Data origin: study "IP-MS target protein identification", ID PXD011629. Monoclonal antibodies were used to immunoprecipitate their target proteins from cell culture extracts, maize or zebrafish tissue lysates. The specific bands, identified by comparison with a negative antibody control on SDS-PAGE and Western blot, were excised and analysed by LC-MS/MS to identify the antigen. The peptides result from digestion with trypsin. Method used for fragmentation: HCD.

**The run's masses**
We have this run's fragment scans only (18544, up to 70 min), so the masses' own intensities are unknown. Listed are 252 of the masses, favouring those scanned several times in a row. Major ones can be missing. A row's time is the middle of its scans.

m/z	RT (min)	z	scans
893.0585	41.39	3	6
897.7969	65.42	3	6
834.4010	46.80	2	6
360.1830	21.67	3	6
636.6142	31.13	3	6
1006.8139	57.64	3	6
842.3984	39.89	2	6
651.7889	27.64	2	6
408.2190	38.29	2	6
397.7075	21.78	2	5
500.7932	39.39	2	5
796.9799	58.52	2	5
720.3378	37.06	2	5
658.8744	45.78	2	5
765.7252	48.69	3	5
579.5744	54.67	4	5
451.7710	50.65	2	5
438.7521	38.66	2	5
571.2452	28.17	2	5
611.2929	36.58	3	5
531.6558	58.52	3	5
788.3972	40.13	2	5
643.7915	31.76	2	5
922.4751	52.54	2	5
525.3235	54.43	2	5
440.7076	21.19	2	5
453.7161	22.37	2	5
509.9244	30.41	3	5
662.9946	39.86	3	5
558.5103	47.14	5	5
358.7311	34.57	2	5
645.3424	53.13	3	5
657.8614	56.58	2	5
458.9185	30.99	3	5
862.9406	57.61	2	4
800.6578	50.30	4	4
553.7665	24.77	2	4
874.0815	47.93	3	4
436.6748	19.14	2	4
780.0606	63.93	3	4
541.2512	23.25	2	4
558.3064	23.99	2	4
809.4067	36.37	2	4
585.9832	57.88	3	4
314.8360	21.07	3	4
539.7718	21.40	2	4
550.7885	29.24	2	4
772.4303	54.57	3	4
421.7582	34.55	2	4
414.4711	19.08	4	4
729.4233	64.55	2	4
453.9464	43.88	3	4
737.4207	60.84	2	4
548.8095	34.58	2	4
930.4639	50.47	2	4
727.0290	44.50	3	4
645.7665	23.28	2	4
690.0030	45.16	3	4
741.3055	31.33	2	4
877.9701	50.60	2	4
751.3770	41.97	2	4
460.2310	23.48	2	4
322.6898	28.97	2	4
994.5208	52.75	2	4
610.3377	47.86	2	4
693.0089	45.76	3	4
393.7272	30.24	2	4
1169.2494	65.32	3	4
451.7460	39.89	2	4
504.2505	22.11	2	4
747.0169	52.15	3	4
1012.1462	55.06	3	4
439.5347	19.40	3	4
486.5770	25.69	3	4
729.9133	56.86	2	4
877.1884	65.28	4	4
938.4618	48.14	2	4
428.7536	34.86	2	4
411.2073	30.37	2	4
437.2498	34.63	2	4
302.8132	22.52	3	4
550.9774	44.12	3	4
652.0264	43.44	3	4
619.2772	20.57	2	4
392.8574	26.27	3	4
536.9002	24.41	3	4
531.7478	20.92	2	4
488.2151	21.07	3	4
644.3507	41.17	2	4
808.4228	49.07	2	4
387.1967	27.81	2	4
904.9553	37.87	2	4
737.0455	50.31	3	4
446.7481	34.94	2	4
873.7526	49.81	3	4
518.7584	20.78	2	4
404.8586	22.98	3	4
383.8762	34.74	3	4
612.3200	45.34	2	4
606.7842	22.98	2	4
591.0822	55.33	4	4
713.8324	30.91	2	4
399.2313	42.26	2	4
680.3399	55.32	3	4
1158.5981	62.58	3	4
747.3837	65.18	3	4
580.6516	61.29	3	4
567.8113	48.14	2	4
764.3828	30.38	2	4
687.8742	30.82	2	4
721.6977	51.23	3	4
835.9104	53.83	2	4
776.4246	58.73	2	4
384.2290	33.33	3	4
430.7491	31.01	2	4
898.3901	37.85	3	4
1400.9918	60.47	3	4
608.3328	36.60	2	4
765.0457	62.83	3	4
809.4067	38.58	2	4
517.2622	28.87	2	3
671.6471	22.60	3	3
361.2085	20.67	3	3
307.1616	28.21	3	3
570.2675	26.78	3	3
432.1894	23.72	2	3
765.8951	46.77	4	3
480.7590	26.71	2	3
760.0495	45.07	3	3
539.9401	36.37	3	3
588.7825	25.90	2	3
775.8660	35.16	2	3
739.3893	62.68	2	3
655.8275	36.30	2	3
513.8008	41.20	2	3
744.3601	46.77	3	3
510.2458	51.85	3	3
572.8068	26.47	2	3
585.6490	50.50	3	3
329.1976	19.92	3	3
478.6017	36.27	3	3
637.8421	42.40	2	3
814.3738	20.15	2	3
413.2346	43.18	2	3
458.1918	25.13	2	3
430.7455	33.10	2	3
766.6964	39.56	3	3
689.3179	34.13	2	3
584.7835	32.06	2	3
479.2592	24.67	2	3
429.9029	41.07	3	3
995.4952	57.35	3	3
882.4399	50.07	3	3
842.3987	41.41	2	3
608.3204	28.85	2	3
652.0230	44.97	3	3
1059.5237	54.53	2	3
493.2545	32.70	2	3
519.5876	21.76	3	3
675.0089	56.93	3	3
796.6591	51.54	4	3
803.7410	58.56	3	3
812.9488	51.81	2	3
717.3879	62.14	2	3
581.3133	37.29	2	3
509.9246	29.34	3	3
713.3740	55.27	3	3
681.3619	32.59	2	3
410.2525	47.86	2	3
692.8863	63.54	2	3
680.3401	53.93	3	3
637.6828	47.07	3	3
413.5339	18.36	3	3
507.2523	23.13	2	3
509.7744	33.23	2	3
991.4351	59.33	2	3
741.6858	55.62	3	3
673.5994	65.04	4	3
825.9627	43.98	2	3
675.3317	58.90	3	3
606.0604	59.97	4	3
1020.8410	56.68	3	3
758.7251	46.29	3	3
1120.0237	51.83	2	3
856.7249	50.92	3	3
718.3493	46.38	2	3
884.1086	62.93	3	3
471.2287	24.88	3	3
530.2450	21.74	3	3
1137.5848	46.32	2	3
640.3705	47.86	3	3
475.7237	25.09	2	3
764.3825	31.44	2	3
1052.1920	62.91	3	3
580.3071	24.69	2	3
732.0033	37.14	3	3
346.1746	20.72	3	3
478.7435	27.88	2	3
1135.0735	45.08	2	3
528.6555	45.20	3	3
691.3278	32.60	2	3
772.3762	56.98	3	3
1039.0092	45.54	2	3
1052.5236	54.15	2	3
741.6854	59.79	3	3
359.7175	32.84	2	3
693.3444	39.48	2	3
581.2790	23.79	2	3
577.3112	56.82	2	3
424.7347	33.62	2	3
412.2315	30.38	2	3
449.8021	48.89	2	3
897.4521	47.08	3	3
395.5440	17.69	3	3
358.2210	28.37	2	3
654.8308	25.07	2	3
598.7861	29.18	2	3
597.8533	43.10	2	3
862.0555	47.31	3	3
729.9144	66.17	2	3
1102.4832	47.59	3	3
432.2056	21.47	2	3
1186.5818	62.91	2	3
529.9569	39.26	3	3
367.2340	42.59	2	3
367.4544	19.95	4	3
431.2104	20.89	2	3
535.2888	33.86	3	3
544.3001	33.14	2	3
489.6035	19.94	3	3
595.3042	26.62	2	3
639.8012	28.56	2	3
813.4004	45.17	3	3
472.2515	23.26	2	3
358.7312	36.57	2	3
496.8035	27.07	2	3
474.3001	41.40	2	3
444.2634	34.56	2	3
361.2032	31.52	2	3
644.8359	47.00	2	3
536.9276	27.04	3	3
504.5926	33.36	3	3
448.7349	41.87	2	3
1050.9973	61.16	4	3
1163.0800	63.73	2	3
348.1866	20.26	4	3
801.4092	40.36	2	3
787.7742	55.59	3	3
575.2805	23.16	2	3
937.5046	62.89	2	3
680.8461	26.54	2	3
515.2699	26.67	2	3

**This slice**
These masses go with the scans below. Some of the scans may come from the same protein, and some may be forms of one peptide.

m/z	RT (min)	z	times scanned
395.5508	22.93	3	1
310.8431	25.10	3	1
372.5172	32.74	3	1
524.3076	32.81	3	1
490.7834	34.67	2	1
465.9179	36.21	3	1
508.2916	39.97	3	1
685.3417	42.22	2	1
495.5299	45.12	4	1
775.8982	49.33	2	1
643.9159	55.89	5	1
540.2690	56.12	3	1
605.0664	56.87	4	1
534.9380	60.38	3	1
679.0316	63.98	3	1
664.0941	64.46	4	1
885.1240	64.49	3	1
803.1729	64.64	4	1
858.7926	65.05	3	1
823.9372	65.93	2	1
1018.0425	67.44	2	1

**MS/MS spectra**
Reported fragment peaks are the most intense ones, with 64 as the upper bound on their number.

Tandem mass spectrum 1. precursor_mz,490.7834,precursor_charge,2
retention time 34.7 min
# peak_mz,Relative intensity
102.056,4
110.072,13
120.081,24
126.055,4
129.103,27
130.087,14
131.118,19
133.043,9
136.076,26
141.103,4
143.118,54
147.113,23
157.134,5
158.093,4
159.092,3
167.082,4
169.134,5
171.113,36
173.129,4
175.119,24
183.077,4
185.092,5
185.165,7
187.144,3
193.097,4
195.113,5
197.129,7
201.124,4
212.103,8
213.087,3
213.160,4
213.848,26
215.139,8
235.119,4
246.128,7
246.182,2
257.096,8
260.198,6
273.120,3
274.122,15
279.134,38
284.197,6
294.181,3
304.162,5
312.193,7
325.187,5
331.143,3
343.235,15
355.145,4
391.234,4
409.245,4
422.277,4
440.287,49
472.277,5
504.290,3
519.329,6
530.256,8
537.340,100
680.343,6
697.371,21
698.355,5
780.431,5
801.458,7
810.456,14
Peak assignments: 147.11 = y1+ +K, 246.18 = y2+ +V, 343.24 = y3+ +P, 440.29 = y4+ +P, 537.34 = y5+ +P, 697.37 = y6+ +C(+57.02), 810.46 = y7+ +L, 171.11 = b2+ +AV, 284.20 = b3+ +L, 129.10 = y1-H2O+, 130.09 = y1-NH3+, 422.28 = y4-H2O+, 680.34 = y6-NH3+, 143.12 = a2+, 169.13 = int. PV-CO, 185.17 = int. VL-CO, 195.11 = int. PP, 197.13 = int. PV, 213.16 = int. VL, 246.13 = int. LC(+57.02)-CO, 274.12 = int. LC(+57.02), 294.18 = int. PPV, 355.15 = int. C(+57.02)PP, 391.23 = int. PPPV, 133.04 = imm. C(cam)
Candidate: AVLC(+57.02)PPPVK
Match probability: 99%
Source protein: Ras-related C3 botulinum toxin substrate 1 (RAC1, P63000, Homo sapiens) (or a close relative)

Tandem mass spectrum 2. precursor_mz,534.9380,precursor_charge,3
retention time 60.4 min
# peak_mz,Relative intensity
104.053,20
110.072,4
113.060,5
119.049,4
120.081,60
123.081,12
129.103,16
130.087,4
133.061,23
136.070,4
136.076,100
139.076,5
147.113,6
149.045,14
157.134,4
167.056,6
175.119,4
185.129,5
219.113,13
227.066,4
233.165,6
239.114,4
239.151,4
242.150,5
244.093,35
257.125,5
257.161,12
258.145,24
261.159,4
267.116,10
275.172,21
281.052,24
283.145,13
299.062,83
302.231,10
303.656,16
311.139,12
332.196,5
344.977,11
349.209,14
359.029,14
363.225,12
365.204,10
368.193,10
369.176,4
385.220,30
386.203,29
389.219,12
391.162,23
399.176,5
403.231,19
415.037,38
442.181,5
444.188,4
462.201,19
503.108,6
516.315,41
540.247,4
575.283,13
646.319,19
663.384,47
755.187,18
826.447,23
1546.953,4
Peak assignments: 147.11 = y1+ +K, 275.17 = y2+ +Q, 403.23 = y3+ +Q, 516.32 = y4+ +I, 663.38 = y5+ +F, 332.20 = y5++, 826.45 = y6+ +Y, 244.09 = b2+ +DQ, 391.16 = b3+ +F, 462.20 = b4+ +A, 575.28 = b5+ +L, 646.32 = b6+ +A, 129.10 = y1-H2O+, 130.09 = y1-NH3+, 257.16 = y2-H2O+, 258.15 = y2-NH3+, 385.22 = y3-H2O+, 386.20 = y3-NH3+, 227.07 = b2-NH3+, 444.19 = b4-H2O+, 157.13 = int. AL-CO, 185.13 = int. AL, 219.11 = int. FA, 233.17 = int. FI-CO, 242.15 = int. IQ, 257.13 = int. QQ, 261.16 = int. FI, 283.15 = int. YF-CO, 311.14 = int. YF, 389.22 = int. FIQ, 442.18 = int. MYF, 104.05 = imm. M, 120.08 = imm. F, 136.08 = imm. Y
Candidate: DQFALAMYFIQQK
Match probability: 99%
Source protein: Epidermal growth factor receptor substrate 15-like 1 (EPS15L1, Q9UBC2, Homo sapiens)

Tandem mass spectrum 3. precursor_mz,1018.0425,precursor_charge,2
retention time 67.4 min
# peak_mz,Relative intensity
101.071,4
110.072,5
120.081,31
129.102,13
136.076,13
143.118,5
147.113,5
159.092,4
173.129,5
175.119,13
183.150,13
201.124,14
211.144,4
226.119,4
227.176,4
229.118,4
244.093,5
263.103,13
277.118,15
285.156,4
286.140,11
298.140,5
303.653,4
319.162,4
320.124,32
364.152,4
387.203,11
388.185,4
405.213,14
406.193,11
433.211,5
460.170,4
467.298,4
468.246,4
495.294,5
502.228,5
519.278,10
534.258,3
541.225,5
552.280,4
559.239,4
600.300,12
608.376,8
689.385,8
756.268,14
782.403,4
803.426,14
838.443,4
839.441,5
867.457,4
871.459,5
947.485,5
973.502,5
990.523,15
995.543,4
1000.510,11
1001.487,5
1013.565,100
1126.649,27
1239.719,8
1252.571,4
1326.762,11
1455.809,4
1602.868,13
Peak assignments: 147.11 = y1+ +K, 319.16 = y3+ +GD, 406.19 = y4+ +S, 519.28 = y5+ +L, 689.39 = y7+ +GL, 803.43 = y8+ +N, 1013.57 = y10+ +PI, 1126.65 = y11+ +L, 1326.76 = y13+ +SL, 1455.81 = y14+ +E, 1602.87 = y15+ +F, 263.10 = b2+ +FD, 320.12 = b3+ +G, 433.21 = b4+ +I, 129.10 = y1-H2O+, 388.19 = y4-H2O+, 405.21 = a4+, 173.13 = int. SL-CO, 183.15 = int. LP-CO, 201.12 = int. SL, 211.14 = int. LP, 227.18 = int. LL, 277.12 = int. FE, 285.16 = int. ING, 286.14 = int. DGI, 364.15 = int. FES, 495.29 = int. PINGL, 608.38 = int. PINGLL, 120.08 = imm. F
Candidate: FDGIFESLLPINGLLSGDK
Match probability: 99%
Source protein: Epidermal growth factor receptor substrate 15-like 1 (EPS15L1, Q9UBC2, Homo sapiens)

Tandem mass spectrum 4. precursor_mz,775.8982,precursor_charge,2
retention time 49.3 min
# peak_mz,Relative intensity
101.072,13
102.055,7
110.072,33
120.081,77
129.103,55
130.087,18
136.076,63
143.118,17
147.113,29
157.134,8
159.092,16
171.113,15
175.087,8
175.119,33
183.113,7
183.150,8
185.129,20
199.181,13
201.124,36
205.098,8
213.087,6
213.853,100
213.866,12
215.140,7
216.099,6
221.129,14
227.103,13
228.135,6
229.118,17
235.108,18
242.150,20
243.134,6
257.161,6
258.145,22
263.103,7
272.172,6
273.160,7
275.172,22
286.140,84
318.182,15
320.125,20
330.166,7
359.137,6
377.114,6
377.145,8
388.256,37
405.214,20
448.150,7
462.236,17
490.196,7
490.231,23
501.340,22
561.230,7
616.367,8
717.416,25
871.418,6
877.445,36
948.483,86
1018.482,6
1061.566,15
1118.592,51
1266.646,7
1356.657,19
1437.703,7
Peak assignments: 147.11 = y1+ +K, 275.17 = y2+ +Q, 388.26 = y3+ +L, 501.34 = y4+ +I, 616.37 = y5+ +D, 717.42 = y6+ +T, 877.45 = y7+ +C(+57.02), 948.48 = y8+ +A, 1061.57 = y9+ +L, 1118.59 = y10+ +G, 1437.70 = y13+ +GDF, 171.11 = b2+ +IG, 286.14 = b3+ +D, 490.23 = b5+ +FG, 129.10 = y1-H2O+, 130.09 = y1-NH3+, 257.16 = y2-H2O+, 143.12 = a2+, 258.15 = a3+, 462.24 = a5+, 157.13 = int. LA-CO, 185.13 = int. LA, 201.12 = int. DI-CO, 205.10 = int. FG, 229.12 = int. DI, 235.11 = int. DF-CO, 242.15 = int. LQ, 263.10 = int. DF, 318.18 = int. FGL, 320.13 = int. GDF, 330.17 = int. TDI, 377.11 = int. C(+57.02)TD, 377.15 = int. GDFG, 448.15 = int. AC(+57.02)TD, 490.20 = int. C(+57.02)TDI, 101.07 = imm. Q, 120.08 = imm. F
Candidate: IGDFGLAC(+57.02)TDILQK
Match probability: 99%
Source protein: Eukaryotic translation initiation factor 2-alpha kinase 1 (EIF2AK1, Q9BQI3, Homo sapiens)

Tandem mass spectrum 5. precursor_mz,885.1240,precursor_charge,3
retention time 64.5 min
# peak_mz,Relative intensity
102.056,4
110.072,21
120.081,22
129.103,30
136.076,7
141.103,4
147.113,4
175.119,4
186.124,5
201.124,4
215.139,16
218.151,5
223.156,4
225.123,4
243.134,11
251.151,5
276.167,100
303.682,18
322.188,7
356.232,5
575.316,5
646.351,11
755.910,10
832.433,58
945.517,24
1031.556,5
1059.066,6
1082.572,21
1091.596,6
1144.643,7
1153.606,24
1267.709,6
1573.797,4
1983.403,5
Peak assignments: 175.12 = y1+ +R, 276.17 = y2+ +T, 575.32 = y5+ +LAD, 646.35 = y6+ +A, 832.43 = y7+ +W, 945.52 = y8+ +I, 1082.57 = y9+ +H, 1153.61 = y10+ +A, 1059.07 = y19++, 243.13 = b2+ +EI, 225.12 = b2-H2O+, 102.06 = a1+, 215.14 = a2+, 223.16 = int. HI-CO, 251.15 = int. HI, 322.19 = int. LAH, 110.07 = imm. H, 120.08 = imm. F
Candidate: EIFM(+15.99)HSGLTQNLLAHIWALADTR
Match probability: 90%
Source protein: Epidermal growth factor receptor substrate 15-like 1 (EPS15L1, Q9UBC2, Homo sapiens)

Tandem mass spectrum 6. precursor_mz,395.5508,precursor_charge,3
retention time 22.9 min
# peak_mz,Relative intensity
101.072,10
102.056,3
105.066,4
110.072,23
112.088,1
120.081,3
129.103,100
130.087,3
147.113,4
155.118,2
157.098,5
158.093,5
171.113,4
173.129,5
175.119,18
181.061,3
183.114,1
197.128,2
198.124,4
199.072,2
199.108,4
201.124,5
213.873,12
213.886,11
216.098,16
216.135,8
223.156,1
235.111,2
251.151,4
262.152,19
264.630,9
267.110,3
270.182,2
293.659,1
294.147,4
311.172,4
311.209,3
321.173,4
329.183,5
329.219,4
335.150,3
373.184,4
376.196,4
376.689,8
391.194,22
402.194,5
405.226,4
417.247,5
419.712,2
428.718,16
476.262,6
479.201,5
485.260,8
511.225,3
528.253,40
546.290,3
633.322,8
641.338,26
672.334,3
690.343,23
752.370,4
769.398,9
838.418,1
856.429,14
Peak assignments: 175.12 = y1+ +R, 262.15 = y2+ +S, 391.19 = y3+ +E, 528.25 = y4+ +H, 264.63 = y4++, 641.34 = y5+ +L, 321.17 = y5++, 769.40 = y6+ +Q, 856.43 = y7+ +S, 428.72 = y7++, 485.26 = y8++ +L, 216.14 = b2+ +SK, 329.22 = b3+ +L, 158.09 = y1-NH3+, 373.18 = y3-H2O+, 511.23 = y4-NH3+, 752.37 = y6-NH3+, 376.20 = y6-H2O++, 376.69 = y6-NH3++, 838.42 = y7-H2O+, 419.71 = y7-H2O++, 198.12 = b2-H2O+, 199.11 = b2-NH3+, 311.21 = b3-H2O+, 173.13 = int. LS-CO, 183.11 = int. LS-H2O, 201.12 = int. LS, 216.10 = int. SQ, 223.16 = int. LH-CO, 251.15 = int. LH, 267.11 = int. HE, 311.17 = int. LSQ-H2O, 329.18 = int. LSQ, 101.07 = imm. Q, 102.06 = imm. E, 110.07 = imm. H, 112.09 = imm. R-NH3
Candidate: SKLSQLHESR
Match probability: 99%
Source protein: Epidermal growth factor receptor substrate 15-like 1 (EPS15L1, Q9UBC2, Homo sapiens)

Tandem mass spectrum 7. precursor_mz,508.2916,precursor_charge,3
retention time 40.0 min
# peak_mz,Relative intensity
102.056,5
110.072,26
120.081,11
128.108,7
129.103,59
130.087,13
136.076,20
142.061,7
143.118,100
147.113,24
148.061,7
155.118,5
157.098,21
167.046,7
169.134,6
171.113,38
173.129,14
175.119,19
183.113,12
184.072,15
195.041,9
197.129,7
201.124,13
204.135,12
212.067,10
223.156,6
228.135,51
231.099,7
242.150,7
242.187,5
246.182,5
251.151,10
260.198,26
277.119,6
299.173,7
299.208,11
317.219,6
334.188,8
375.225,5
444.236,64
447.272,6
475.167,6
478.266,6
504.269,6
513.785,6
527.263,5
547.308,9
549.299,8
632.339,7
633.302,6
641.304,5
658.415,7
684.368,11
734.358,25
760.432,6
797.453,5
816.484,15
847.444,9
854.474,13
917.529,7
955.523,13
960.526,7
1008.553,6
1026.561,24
Peak assignments: 147.11 = y1+ +K, 204.14 = y2+ +G, 317.22 = y3+ +L, 547.31 = y5+ +TE, 684.37 = y6+ +H, 797.45 = y7+ +L, 854.47 = y8+ +G, 955.52 = y9+ +T, 478.27 = y9++, 1026.56 = y10+ +A, 513.79 = y10++, 171.11 = b2+ +AV, 228.14 = b3+ +G, 129.10 = y1-H2O+, 130.09 = y1-NH3+, 299.21 = y3-H2O+, 1008.55 = y10-H2O+, 143.12 = a2+, 242.15 = int. AVA, 102.06 = imm. E, 110.07 = imm. H
Candidate: AVGVAVATGLHTELGK
Match probability: 99%
Source protein: Sarcoplasmic/endoplasmic reticulum calcium ATPase 3 (ATP2A3, Q93084, Homo sapiens)

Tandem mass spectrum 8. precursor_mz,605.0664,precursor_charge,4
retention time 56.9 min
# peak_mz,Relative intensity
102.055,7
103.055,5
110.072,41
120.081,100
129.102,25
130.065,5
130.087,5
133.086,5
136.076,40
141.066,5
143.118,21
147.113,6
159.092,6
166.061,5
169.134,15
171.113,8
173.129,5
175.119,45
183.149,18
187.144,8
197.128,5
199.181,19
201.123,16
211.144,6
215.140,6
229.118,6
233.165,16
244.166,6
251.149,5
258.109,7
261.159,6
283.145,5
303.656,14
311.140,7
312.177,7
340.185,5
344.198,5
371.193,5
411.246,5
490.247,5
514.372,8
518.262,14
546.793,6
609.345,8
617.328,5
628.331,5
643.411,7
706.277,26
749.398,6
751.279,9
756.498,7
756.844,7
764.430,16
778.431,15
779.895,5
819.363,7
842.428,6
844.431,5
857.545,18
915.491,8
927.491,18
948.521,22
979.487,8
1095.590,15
Peak assignments: 175.12 = y1+ +R, 312.18 = y2+ +H, 411.25 = y3+ +V, 842.43 = y7+, 979.49 = y8+ +H, 490.25 = y8++, 546.79 = y9++ +I, 628.33 = y10++ +Y, 779.90 = y13++ +GVF, 844.43 = y14++ +E, 261.16 = b2+ +IF, 518.26 = b4+ +QE, 778.43 = y7-CH4SO+, 915.49 = y8-CH4SO+, 233.17 = a2+, 143.12 = int. GI-CO, 171.11 = int. GI, 201.12 = int. VE-CO, 229.12 = int. VE, 251.15 = int. IH, 258.11 = int. QE, 283.15 = int. FY-CO, 311.14 = int. FY, 371.19 = int. QEL, 102.06 = imm. E, 110.07 = imm. H, 120.08 = imm. F, 136.08 = imm. Y
Candidate: IFQELVEGVFYIHNM(+15.99)GIVHR
Match probability: 99%
Source protein: Eukaryotic translation initiation factor 2-alpha kinase 1 (EIF2AK1, Q9BQI3, Homo sapiens)

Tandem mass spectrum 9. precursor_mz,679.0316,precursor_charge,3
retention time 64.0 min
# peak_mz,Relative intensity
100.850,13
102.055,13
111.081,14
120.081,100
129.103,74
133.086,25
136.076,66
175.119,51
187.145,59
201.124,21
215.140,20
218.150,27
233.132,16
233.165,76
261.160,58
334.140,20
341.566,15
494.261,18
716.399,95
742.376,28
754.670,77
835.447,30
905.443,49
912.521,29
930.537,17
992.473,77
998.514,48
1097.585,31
Peak assignments: 218.15 = y2+ +AK, 494.26 = y4+ +FE, 742.38 = y6+ +TF, 905.44 = y7+ +Y, 992.47 = y8+ +S, 716.40 = b6+, 930.54 = b8+ +IT, 129.10 = y1-H2O+, 201.12 = y2-NH3+, 912.52 = b8-H2O+, 233.13 = a2+, 187.15 = int. IT-CO, 215.14 = int. IT, 102.06 = imm. E, 120.08 = imm. F, 136.08 = imm. Y
Candidate: M(+15.99)IKVDLITLSYTFFEAK
Match probability: 90%
Source protein: Cytochrome c oxidase assembly protein COX11, mitochondrial (COX11, Q9Y6N1, Homo sapiens)

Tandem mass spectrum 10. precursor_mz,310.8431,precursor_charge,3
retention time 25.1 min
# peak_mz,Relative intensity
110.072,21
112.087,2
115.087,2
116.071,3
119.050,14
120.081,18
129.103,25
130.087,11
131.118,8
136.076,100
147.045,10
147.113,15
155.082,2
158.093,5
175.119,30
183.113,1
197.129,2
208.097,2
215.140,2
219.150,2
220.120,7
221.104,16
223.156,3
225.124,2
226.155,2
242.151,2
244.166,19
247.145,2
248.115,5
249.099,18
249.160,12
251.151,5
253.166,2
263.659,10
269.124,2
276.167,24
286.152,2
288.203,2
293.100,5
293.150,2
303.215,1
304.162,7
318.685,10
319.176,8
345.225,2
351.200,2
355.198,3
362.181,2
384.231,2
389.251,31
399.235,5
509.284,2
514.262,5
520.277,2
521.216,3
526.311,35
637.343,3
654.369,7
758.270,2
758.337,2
Peak assignments: 175.12 = y1+ +R, 276.17 = y2+ +T, 389.25 = y3+ +L, 526.31 = y4+ +H, 263.66 = y4++, 654.37 = y5+ +Q, 384.23 = y6++ +I, 158.09 = y1-NH3+, 509.28 = y4-NH3+, 318.69 = y5-H2O++, 637.34 = b5-H2O+, 319.18 = b5-H2O++, 249.16 = a2+, 197.13 = int. LT-H2O, 215.14 = int. LT, 223.16 = int. HL-CO, 242.15 = int. IQ, 251.15 = int. HL, 110.07 = imm. H, 112.09 = imm. R-NH3, 136.08 = imm. Y
Candidate: YIQHLTR
Match probability: 99%
Source protein: Eukaryotic translation initiation factor 2-alpha kinase 1 (EIF2AK1, Q9BQI3, Homo sapiens)

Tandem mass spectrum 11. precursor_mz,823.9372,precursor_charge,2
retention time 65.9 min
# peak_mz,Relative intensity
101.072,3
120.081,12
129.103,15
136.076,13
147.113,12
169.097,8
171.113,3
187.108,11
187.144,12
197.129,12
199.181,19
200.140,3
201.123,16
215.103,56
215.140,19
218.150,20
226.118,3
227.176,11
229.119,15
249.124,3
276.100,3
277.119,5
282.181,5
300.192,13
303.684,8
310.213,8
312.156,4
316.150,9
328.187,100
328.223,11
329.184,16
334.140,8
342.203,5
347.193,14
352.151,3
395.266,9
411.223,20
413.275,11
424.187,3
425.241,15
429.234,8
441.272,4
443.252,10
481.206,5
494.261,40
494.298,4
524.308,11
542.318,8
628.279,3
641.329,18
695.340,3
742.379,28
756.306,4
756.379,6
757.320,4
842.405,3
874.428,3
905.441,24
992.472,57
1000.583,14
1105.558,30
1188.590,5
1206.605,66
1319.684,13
Relative to scan 9, the neutral mass is about 388.21 Da lighter. The peaks in common include scan 9's y2+, y4+, y6+, y7+ and y8+. Shifted by that mass: scan 9's b6+ to 328.19 (b3+ here), b8+ to 542.32 (b5+ here).
Peak assignments: 147.11 = y1+ +K, 218.15 = y2+ +A, 347.19 = y3+ +E, 494.26 = y4+ +F, 641.33 = y5+ +F, 742.38 = y6+ +T, 905.44 = y7+ +Y, 992.47 = y8+ +S, 1105.56 = y9+ +L, 1206.61 = y10+ +T, 1319.68 = y11+ +I, 215.10 = b2+ +VD, 328.19 = b3+ +L, 441.27 = b4+ +I, 542.32 = b5+ +T, 129.10 = y1-H2O+, 200.14 = y2-H2O+, 201.12 = y2-NH3+, 329.18 = y3-H2O+, 1188.59 = y10-H2O+, 524.31 = b5-H2O+, 187.11 = a2+, 300.19 = a3+, 413.28 = a4+, 187.14 = int. IT-CO, 197.13 = int. IT-H2O, 199.18 = int. LI-CO, 215.14 = int. IT, 227.18 = int. LI, 229.12 = int. DL, 249.12 = int. TF, 277.12 = int. FE, 310.21 = int. LIT-H2O, 328.22 = int. LIT, 334.14 = int. SYT-H2O, 342.20 = int. DLI, 352.15 = int. SYT, 424.19 = int. FFE, 443.25 = int. DLIT, 120.08 = imm. F, 136.08 = imm. Y
Candidate: VDLITLSYTFFEAK
Match probability: 99%
Source protein: Cytochrome c oxidase assembly protein COX11, mitochondrial (COX11, Q9Y6N1, Homo sapiens)

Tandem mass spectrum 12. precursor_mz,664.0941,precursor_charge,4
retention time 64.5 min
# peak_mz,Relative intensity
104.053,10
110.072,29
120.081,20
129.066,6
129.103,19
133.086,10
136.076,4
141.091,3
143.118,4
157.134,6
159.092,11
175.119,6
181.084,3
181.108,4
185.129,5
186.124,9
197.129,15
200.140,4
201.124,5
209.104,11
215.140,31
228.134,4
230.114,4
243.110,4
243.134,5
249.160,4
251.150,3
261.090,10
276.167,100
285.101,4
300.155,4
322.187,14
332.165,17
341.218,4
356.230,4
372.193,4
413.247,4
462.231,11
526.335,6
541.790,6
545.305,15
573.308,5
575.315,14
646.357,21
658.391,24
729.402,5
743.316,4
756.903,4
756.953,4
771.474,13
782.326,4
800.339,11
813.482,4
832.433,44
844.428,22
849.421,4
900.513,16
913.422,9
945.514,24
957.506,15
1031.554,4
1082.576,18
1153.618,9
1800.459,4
The same neutral mass as scan 5, at another charge and at about the same time. Shared peaks include scan 5's y1+, y2+, y5+, y6+, y7+, y8+, y9+ and y10+.
Peak assignments: 175.12 = y1+ +R, 276.17 = y2+ +T, 462.23 = y4+ +AD, 575.32 = y5+ +L, 646.36 = y6+ +A, 832.43 = y7+ +W, 945.51 = y8+ +I, 1082.58 = y9+ +H, 541.79 = y9++, 1153.62 = y10+ +A, 243.13 = b2+ +EI, 372.19 = b3-H2O+, 743.32 = b6-H2O+, 800.34 = b7-H2O+, 913.42 = b8-H2O+, 215.14 = a2+, 157.13 = int. LA-CO, 181.11 = int. AH-CO, 185.13 = int. LA, 200.14 = int. NL-CO, 209.10 = int. AH, 228.13 = int. NL, 230.11 = int. TQ, 243.11 = int. QN, 251.15 = int. HI, 285.10 = int. M(+15.99)H, 300.16 = int. LAD, 322.19 = int. LAH, 341.22 = int. NLL, 104.05 = imm. M, 110.07 = imm. H, 120.08 = imm. F, 159.09 = imm. W
Candidate: EIFM(+15.99)HSGLTQNLLAHIWALADTR
Match probability: 90%
Source protein: Epidermal growth factor receptor substrate 15-like 1 (EPS15L1, Q9UBC2, Homo sapiens)

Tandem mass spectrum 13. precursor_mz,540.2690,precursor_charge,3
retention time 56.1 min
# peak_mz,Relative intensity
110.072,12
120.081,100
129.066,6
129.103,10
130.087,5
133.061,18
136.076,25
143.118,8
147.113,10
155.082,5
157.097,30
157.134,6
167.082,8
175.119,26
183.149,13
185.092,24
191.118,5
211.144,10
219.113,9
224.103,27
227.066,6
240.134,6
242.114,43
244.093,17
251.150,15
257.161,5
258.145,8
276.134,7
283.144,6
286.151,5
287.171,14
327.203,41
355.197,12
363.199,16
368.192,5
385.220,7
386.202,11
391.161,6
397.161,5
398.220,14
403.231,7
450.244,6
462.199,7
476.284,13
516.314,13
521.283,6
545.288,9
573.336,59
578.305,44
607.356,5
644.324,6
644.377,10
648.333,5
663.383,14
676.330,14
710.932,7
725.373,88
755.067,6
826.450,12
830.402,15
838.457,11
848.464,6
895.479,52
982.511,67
Compared with scan 2, the neutral mass is about 15.99 Da heavier. Recurring here: that scan's b2+, b3+, b4+, y1+, y3+, y4+, y5+ and y6+.
Peak assignments: 147.11 = y1+ +K, 403.23 = y3+ +QQ, 516.31 = y4+ +I, 663.38 = y5+ +F, 826.45 = y6+ +Y, 244.09 = b2+ +DQ, 391.16 = b3+ +F, 462.20 = b4+ +A, 129.10 = y1-H2O+, 130.09 = y1-NH3+, 257.16 = y2-H2O+, 258.15 = y2-NH3+, 385.22 = y3-H2O+, 386.20 = y3-NH3+, 227.07 = b2-NH3+, 120.08 = imm. F, 136.08 = imm. Y
Candidate: DQFALAM(+15.99)YFIQQK
Match probability: 99%
Source protein: Epidermal growth factor receptor substrate 15-like 1 (EPS15L1, Q9UBC2, Homo sapiens)

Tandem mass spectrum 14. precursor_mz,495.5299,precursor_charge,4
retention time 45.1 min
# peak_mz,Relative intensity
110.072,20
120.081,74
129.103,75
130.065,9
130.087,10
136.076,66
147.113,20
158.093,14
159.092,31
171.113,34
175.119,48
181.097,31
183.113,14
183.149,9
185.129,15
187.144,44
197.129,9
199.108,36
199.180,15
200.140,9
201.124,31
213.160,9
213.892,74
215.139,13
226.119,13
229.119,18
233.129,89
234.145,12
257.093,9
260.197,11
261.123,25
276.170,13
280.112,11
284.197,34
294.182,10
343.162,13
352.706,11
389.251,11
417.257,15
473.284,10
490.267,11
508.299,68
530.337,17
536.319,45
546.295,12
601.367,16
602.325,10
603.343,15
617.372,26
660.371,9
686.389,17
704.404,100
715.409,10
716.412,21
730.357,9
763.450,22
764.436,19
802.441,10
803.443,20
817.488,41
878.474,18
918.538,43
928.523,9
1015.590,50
Peak assignments: 175.12 = y1+ +R, 417.26 = y3+ +NK, 530.34 = y4+ +I, 617.37 = y5+ +S, 817.49 = y7+ +IS, 918.54 = y8+ +T, 1015.59 = y9+ +P, 508.30 = y9++, 276.17 = b2+ +FK, 490.27 = b4+ +VD, 603.34 = b5+ +L, 704.40 = b6+ +T, 352.71 = b6++, 602.33 = b16+++, 158.09 = y1-NH3+, 686.39 = b6-H2O+, 660.37 = p+++, 120.08 = imm. F, 136.08 = imm. Y
Candidate: FKVDLTPYPTISSINKR
Match probability: 99%
Source protein: Maleylacetoacetate isomerase (GSTZ1, O43708, Homo sapiens)

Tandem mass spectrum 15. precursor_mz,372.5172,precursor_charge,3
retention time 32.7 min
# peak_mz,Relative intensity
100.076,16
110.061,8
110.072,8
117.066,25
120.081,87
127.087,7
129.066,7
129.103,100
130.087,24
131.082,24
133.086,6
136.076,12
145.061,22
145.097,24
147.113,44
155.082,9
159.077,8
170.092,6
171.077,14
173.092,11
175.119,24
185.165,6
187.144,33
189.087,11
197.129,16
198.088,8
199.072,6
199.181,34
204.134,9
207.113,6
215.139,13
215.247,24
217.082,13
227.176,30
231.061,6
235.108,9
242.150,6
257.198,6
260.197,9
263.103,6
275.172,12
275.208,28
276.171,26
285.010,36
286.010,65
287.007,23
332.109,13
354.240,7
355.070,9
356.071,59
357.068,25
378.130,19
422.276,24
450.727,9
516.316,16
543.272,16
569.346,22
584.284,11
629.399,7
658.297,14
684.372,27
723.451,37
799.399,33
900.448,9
Peak assignments: 147.11 = y1+ +K, 275.21 = y2+ +K, 422.28 = y3+ +F, 569.35 = y4+ +F, 684.37 = y5+ +D, 799.40 = y6+ +D, 900.45 = y7+ +T, 450.73 = y7++, 145.06 = b2+ +GS, 129.10 = y1-H2O+, 130.09 = y1-NH3+, 257.20 = y2-H2O+, 198.09 = b3-H2O+, 117.07 = a2+, 332.11 = int. TDD, 378.13 = int. DDF, 120.08 = imm. F
Candidate: GSATDDFFKK
Match probability: 99%
Source protein: Epidermal growth factor receptor substrate 15-like 1 (EPS15L1, Q9UBC2, Homo sapiens)

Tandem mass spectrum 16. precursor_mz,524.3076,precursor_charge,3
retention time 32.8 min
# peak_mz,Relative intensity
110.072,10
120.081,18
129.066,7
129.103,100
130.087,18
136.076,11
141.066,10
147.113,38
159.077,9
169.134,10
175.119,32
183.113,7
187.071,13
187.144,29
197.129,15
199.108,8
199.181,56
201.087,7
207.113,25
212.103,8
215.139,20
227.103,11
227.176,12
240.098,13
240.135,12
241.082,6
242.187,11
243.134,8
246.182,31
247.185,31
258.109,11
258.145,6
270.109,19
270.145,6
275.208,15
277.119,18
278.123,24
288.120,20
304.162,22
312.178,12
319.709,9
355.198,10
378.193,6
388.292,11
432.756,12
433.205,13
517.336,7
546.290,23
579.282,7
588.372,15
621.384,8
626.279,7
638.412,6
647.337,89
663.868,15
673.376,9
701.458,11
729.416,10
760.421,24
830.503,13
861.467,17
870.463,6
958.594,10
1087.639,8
Peak assignments: 147.11 = y1+ +K, 275.21 = y2+ +K, 388.29 = y3+ +L, 517.34 = y4+ +E, 588.37 = y5+ +A, 701.46 = y6+ +I, 830.50 = y7+ +E, 958.59 = y8+ +K, 1087.64 = y9+ +E, 729.42 = y12++ +IEQ, 227.18 = b2+ +II, 870.46 = b7+, 129.10 = y1-H2O+, 130.09 = y1-NH3+, 663.87 = y11-H2O++, 199.18 = a2+
Candidate: IIEQEKEIAELKK
Match probability: 99%
Source protein: Eukaryotic translation initiation factor 2-alpha kinase 1 (EIF2AK1, Q9BQI3, Homo sapiens)
Looks chimeric with: ADTLTLEER/2 at m/z 524.27, with 175.12 = y1+, 187.07 = b2+, 288.12 = b3+, 304.16 = y2+, 433.21 = y3+, 546.29 = y4+, 647.34 = y5+, 760.42 = y6+, 861.47 = y7+

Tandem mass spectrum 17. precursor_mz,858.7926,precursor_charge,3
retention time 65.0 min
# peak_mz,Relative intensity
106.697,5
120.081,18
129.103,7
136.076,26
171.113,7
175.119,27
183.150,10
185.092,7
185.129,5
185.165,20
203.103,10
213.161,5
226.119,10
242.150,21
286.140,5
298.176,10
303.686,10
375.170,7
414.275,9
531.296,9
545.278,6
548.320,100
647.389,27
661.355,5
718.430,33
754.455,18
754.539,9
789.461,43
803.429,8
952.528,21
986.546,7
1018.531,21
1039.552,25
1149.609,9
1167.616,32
Peak assignments: 175.12 = y1+ +R, 548.32 = y4+ +PLY, 647.39 = y5+ +V, 718.43 = y6+ +A, 789.46 = y7+ +A, 952.53 = y8+ +Y, 1039.55 = y9+ +S, 1167.62 = y11+ +GA, 203.10 = b2+ +TT, 531.30 = y4-NH3+, 1149.61 = y11-H2O+, 185.09 = b2-H2O+, 298.18 = b3-H2O+, 661.36 = b6-H2O+, 803.43 = b8-H2O+, 171.11 = int. VA, 242.15 = int. VAA, 375.17 = int. AVGM(+15.99), 136.08 = imm. Y
Candidate: TTLTYVAAVAVGM(+15.99)LGASYAAVPLYR
Match probability: 90%
Source protein: Cytochrome c oxidase assembly protein COX11, mitochondrial (COX11, Q9Y6N1, Homo sapiens)

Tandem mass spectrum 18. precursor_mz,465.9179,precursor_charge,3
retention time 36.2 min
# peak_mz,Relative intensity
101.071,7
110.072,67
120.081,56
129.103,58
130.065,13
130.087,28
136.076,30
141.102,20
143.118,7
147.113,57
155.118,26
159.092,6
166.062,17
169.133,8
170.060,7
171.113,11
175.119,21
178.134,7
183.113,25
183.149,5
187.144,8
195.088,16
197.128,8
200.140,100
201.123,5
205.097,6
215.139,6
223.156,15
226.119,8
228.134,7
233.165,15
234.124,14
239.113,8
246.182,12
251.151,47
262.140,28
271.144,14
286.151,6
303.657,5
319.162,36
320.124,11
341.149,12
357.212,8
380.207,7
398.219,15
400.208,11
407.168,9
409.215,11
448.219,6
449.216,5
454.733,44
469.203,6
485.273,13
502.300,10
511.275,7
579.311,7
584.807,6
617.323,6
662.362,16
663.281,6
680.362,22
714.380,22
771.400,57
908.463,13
Peak assignments: 147.11 = y1+ +K, 246.18 = y2+ +V, 502.30 = y4+ +QQ, 617.32 = y5+ +D, 714.38 = y6+ +P, 771.40 = y7+ +G, 908.46 = y8+ +H, 454.73 = y8++, 511.28 = y9++ +L, 584.81 = y10++ +F, 228.13 = b2+ +NI, 129.10 = y1-H2O+, 130.09 = y1-NH3+, 357.21 = y3-NH3+, 485.27 = y4-NH3+, 200.14 = a2+, 195.09 = int. HG, 223.16 = int. LH-CO, 251.15 = int. LH, 398.22 = int. FLH, 407.17 = int. HGPD, 469.20 = int. PDQQ, 101.07 = imm. Q, 110.07 = imm. H, 120.08 = imm. F
Candidate: NIFLHGPDQQVK
Match probability: 99%
Source protein: Eukaryotic translation initiation factor 2-alpha kinase 1 (EIF2AK1, Q9BQI3, Homo sapiens)

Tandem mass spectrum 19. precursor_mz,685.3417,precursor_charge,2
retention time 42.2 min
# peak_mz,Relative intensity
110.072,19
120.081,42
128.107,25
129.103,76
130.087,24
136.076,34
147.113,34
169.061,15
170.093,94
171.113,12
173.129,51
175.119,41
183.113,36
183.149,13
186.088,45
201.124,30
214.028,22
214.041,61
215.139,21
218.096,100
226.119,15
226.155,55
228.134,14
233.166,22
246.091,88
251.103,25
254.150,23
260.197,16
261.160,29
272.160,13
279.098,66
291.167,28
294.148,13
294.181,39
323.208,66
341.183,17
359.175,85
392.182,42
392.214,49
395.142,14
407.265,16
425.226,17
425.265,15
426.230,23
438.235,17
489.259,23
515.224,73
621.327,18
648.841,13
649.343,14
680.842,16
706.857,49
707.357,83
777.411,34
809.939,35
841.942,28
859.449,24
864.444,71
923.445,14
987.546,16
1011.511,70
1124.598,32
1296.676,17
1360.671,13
Peak assignments: 147.11 = y1+ +K, 291.17 = y3+ +SG, 392.21 = y4+ +T, 777.41 = y8+, 864.44 = y9+ +S, 1011.51 = y10+ +F, 1124.60 = y11+ +L, 246.09 = b2+ +NM, 359.18 = b3+ +L, 129.10 = y1-H2O+, 130.09 = y1-NH3+, 218.10 = a2+, 120.08 = imm. F
Candidate: NMLFSGTNITSGK
Match probability: 99%
Source protein: Sarcoplasmic/endoplasmic reticulum calcium ATPase 3 (ATP2A3, Q93084, Homo sapiens)

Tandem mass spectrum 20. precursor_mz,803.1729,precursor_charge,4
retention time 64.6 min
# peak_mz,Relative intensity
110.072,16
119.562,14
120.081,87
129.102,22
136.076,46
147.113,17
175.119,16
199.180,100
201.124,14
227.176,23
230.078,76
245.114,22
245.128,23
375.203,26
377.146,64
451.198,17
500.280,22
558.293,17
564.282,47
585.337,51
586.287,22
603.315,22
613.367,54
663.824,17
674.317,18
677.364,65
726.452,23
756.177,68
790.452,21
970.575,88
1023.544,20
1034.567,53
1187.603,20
Peak assignments: 175.12 = y1+ +R, 451.20 = y3+ +EM(+15.99), 564.28 = y4+ +I, 677.36 = y5+ +L, 790.45 = y6+ +I, 1034.57 = y8+ +PF, 227.18 = b2+ +LL, 603.32 = b5+ +DNF, 500.28 = y4-CH4SO+, 613.37 = y5-CH4SO+, 726.45 = y6-CH4SO+, 970.58 = y8-CH4SO+, 586.29 = b5-NH3+, 199.18 = a2+, 201.12 = int. TV, 230.08 = int. DN, 245.13 = int. PF, 375.20 = int. NFI, 377.15 = int. DNF, 110.07 = imm. H, 120.08 = imm. F
Candidate: LLDNFIPGWLNHGM(+15.99)HTTVLPFILIEM(+15.99)R
Match probability: 90%
Source protein: Androgen-induced gene 1 protein (AIG1, Q9NVV5, Homo sapiens)

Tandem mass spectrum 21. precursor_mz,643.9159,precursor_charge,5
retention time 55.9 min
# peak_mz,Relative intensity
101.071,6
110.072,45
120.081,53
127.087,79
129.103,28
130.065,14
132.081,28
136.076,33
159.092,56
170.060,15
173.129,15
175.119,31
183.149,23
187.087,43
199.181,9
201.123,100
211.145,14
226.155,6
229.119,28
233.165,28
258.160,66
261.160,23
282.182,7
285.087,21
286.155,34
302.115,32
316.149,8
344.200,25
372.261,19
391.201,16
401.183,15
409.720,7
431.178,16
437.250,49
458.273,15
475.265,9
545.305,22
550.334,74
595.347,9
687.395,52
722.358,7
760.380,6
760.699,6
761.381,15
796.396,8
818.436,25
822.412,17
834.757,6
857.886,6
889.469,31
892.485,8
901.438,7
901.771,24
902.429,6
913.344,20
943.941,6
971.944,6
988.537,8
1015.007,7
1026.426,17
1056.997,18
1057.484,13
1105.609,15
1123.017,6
Peak assignments: 175.12 = y1+ +R, 437.25 = y3+ +VY, 550.33 = y4+ +L, 687.40 = y5+ +H, 344.20 = y5++, 818.44 = y6+ +M, 409.72 = y6++, 889.47 = y7+ +A, 988.54 = y8+ +V, 1015.01 = y17++, 796.40 = y20+++ +DKD, 901.44 = y23+++ +SDI, 286.16 = b2+ +VW, 401.18 = b3+ +D, 258.16 = a2+, 173.13 = int. LS-CO, 201.12 = int. LS, 229.12 = int. DL, 302.12 = int. WD, 316.15 = int. DLS, 431.18 = int. DLSD, 110.07 = imm. H, 120.08 = imm. F, 136.08 = imm. Y, 159.09 = imm. W
Candidate: VWDLSDIDKDGHLDRDEFAVAMHLVYR
Match probability: 90%
Source protein: Epidermal growth factor receptor substrate 15-like 1 (EPS15L1, Q9UBC2, Homo sapiens)

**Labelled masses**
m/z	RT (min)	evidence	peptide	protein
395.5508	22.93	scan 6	SKLSQLHESR	EPS15L1
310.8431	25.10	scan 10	YIQHLTR	EIF2AK1
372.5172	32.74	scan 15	GSATDDFFKK	EPS15L1
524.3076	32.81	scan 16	IIEQEKEIAELKK	EIF2AK1
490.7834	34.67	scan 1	AVLC(+57.02)PPPVK	RAC1 (or a close relative)
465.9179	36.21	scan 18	NIFLHGPDQQVK	EIF2AK1
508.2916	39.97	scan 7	AVGVAVATGLHTELGK	ATP2A3
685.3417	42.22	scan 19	NMLFSGTNITSGK	ATP2A3
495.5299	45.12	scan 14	FKVDLTPYPTISSINKR	GSTZ1
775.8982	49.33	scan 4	IGDFGLAC(+57.02)TDILQK	EIF2AK1
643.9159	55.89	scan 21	VWDLSDIDKDGHLDRDEFAVAMHLVYR	EPS15L1
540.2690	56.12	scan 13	DQFALAM(+15.99)YFIQQK	EPS15L1
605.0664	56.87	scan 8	IFQELVEGVFYIHNM(+15.99)GIVHR	EIF2AK1
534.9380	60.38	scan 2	DQFALAMYFIQQK	EPS15L1
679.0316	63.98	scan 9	M(+15.99)IKVDLITLSYTFFEAK	COX11
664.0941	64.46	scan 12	EIFM(+15.99)HSGLTQNLLAHIWALADTR	EPS15L1
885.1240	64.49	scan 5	EIFM(+15.99)HSGLTQNLLAHIWALADTR	EPS15L1
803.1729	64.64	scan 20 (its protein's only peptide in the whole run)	LLDNFIPGWLNHGM(+15.99)HTTVLPFILIEM(+15.99)R	AIG1 (rests on one peptide)
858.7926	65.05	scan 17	TTLTYVAAVAVGM(+15.99)LGASYAAVPLYR	COX11
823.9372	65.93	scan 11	VDLITLSYTFFEAK	COX11
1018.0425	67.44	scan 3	FDGIFESLLPINGLLSGDK	EPS15L1

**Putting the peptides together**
- Scans 2, 3, 5, 6, 12, 13, 15 and 21: 6 peptides of Epidermal growth factor receptor substrate 15-like 1 (EPS15L1, Q9UBC2, Homo sapiens). These scans cover residues 131-149, 167-193, 301-323, 331-343, 545-554 and 671-680 of its 864 residues.
- Scans 4, 8, 10, 16 and 18: 5 peptides of Eukaryotic translation initiation factor 2-alpha kinase 1 (EIF2AK1, Q9BQI3, Homo sapiens). These scans cover residues 422-441, 447-472, 559-565 and 597-609 of its 630 residues.
- Scans 7 and 19: 2 peptides of Sarcoplasmic/endoplasmic reticulum calcium ATPase 3 (ATP2A3, Q93084, Homo sapiens). These scans cover residues 206-234 of its 999 residues.
- Scans 9, 11 and 17: 3 peptides of Cytochrome c oxidase assembly protein COX11, mitochondrial (COX11, Q9Y6N1, Homo sapiens). These scans cover residues 94-118 and 249-265 of its 276 residues.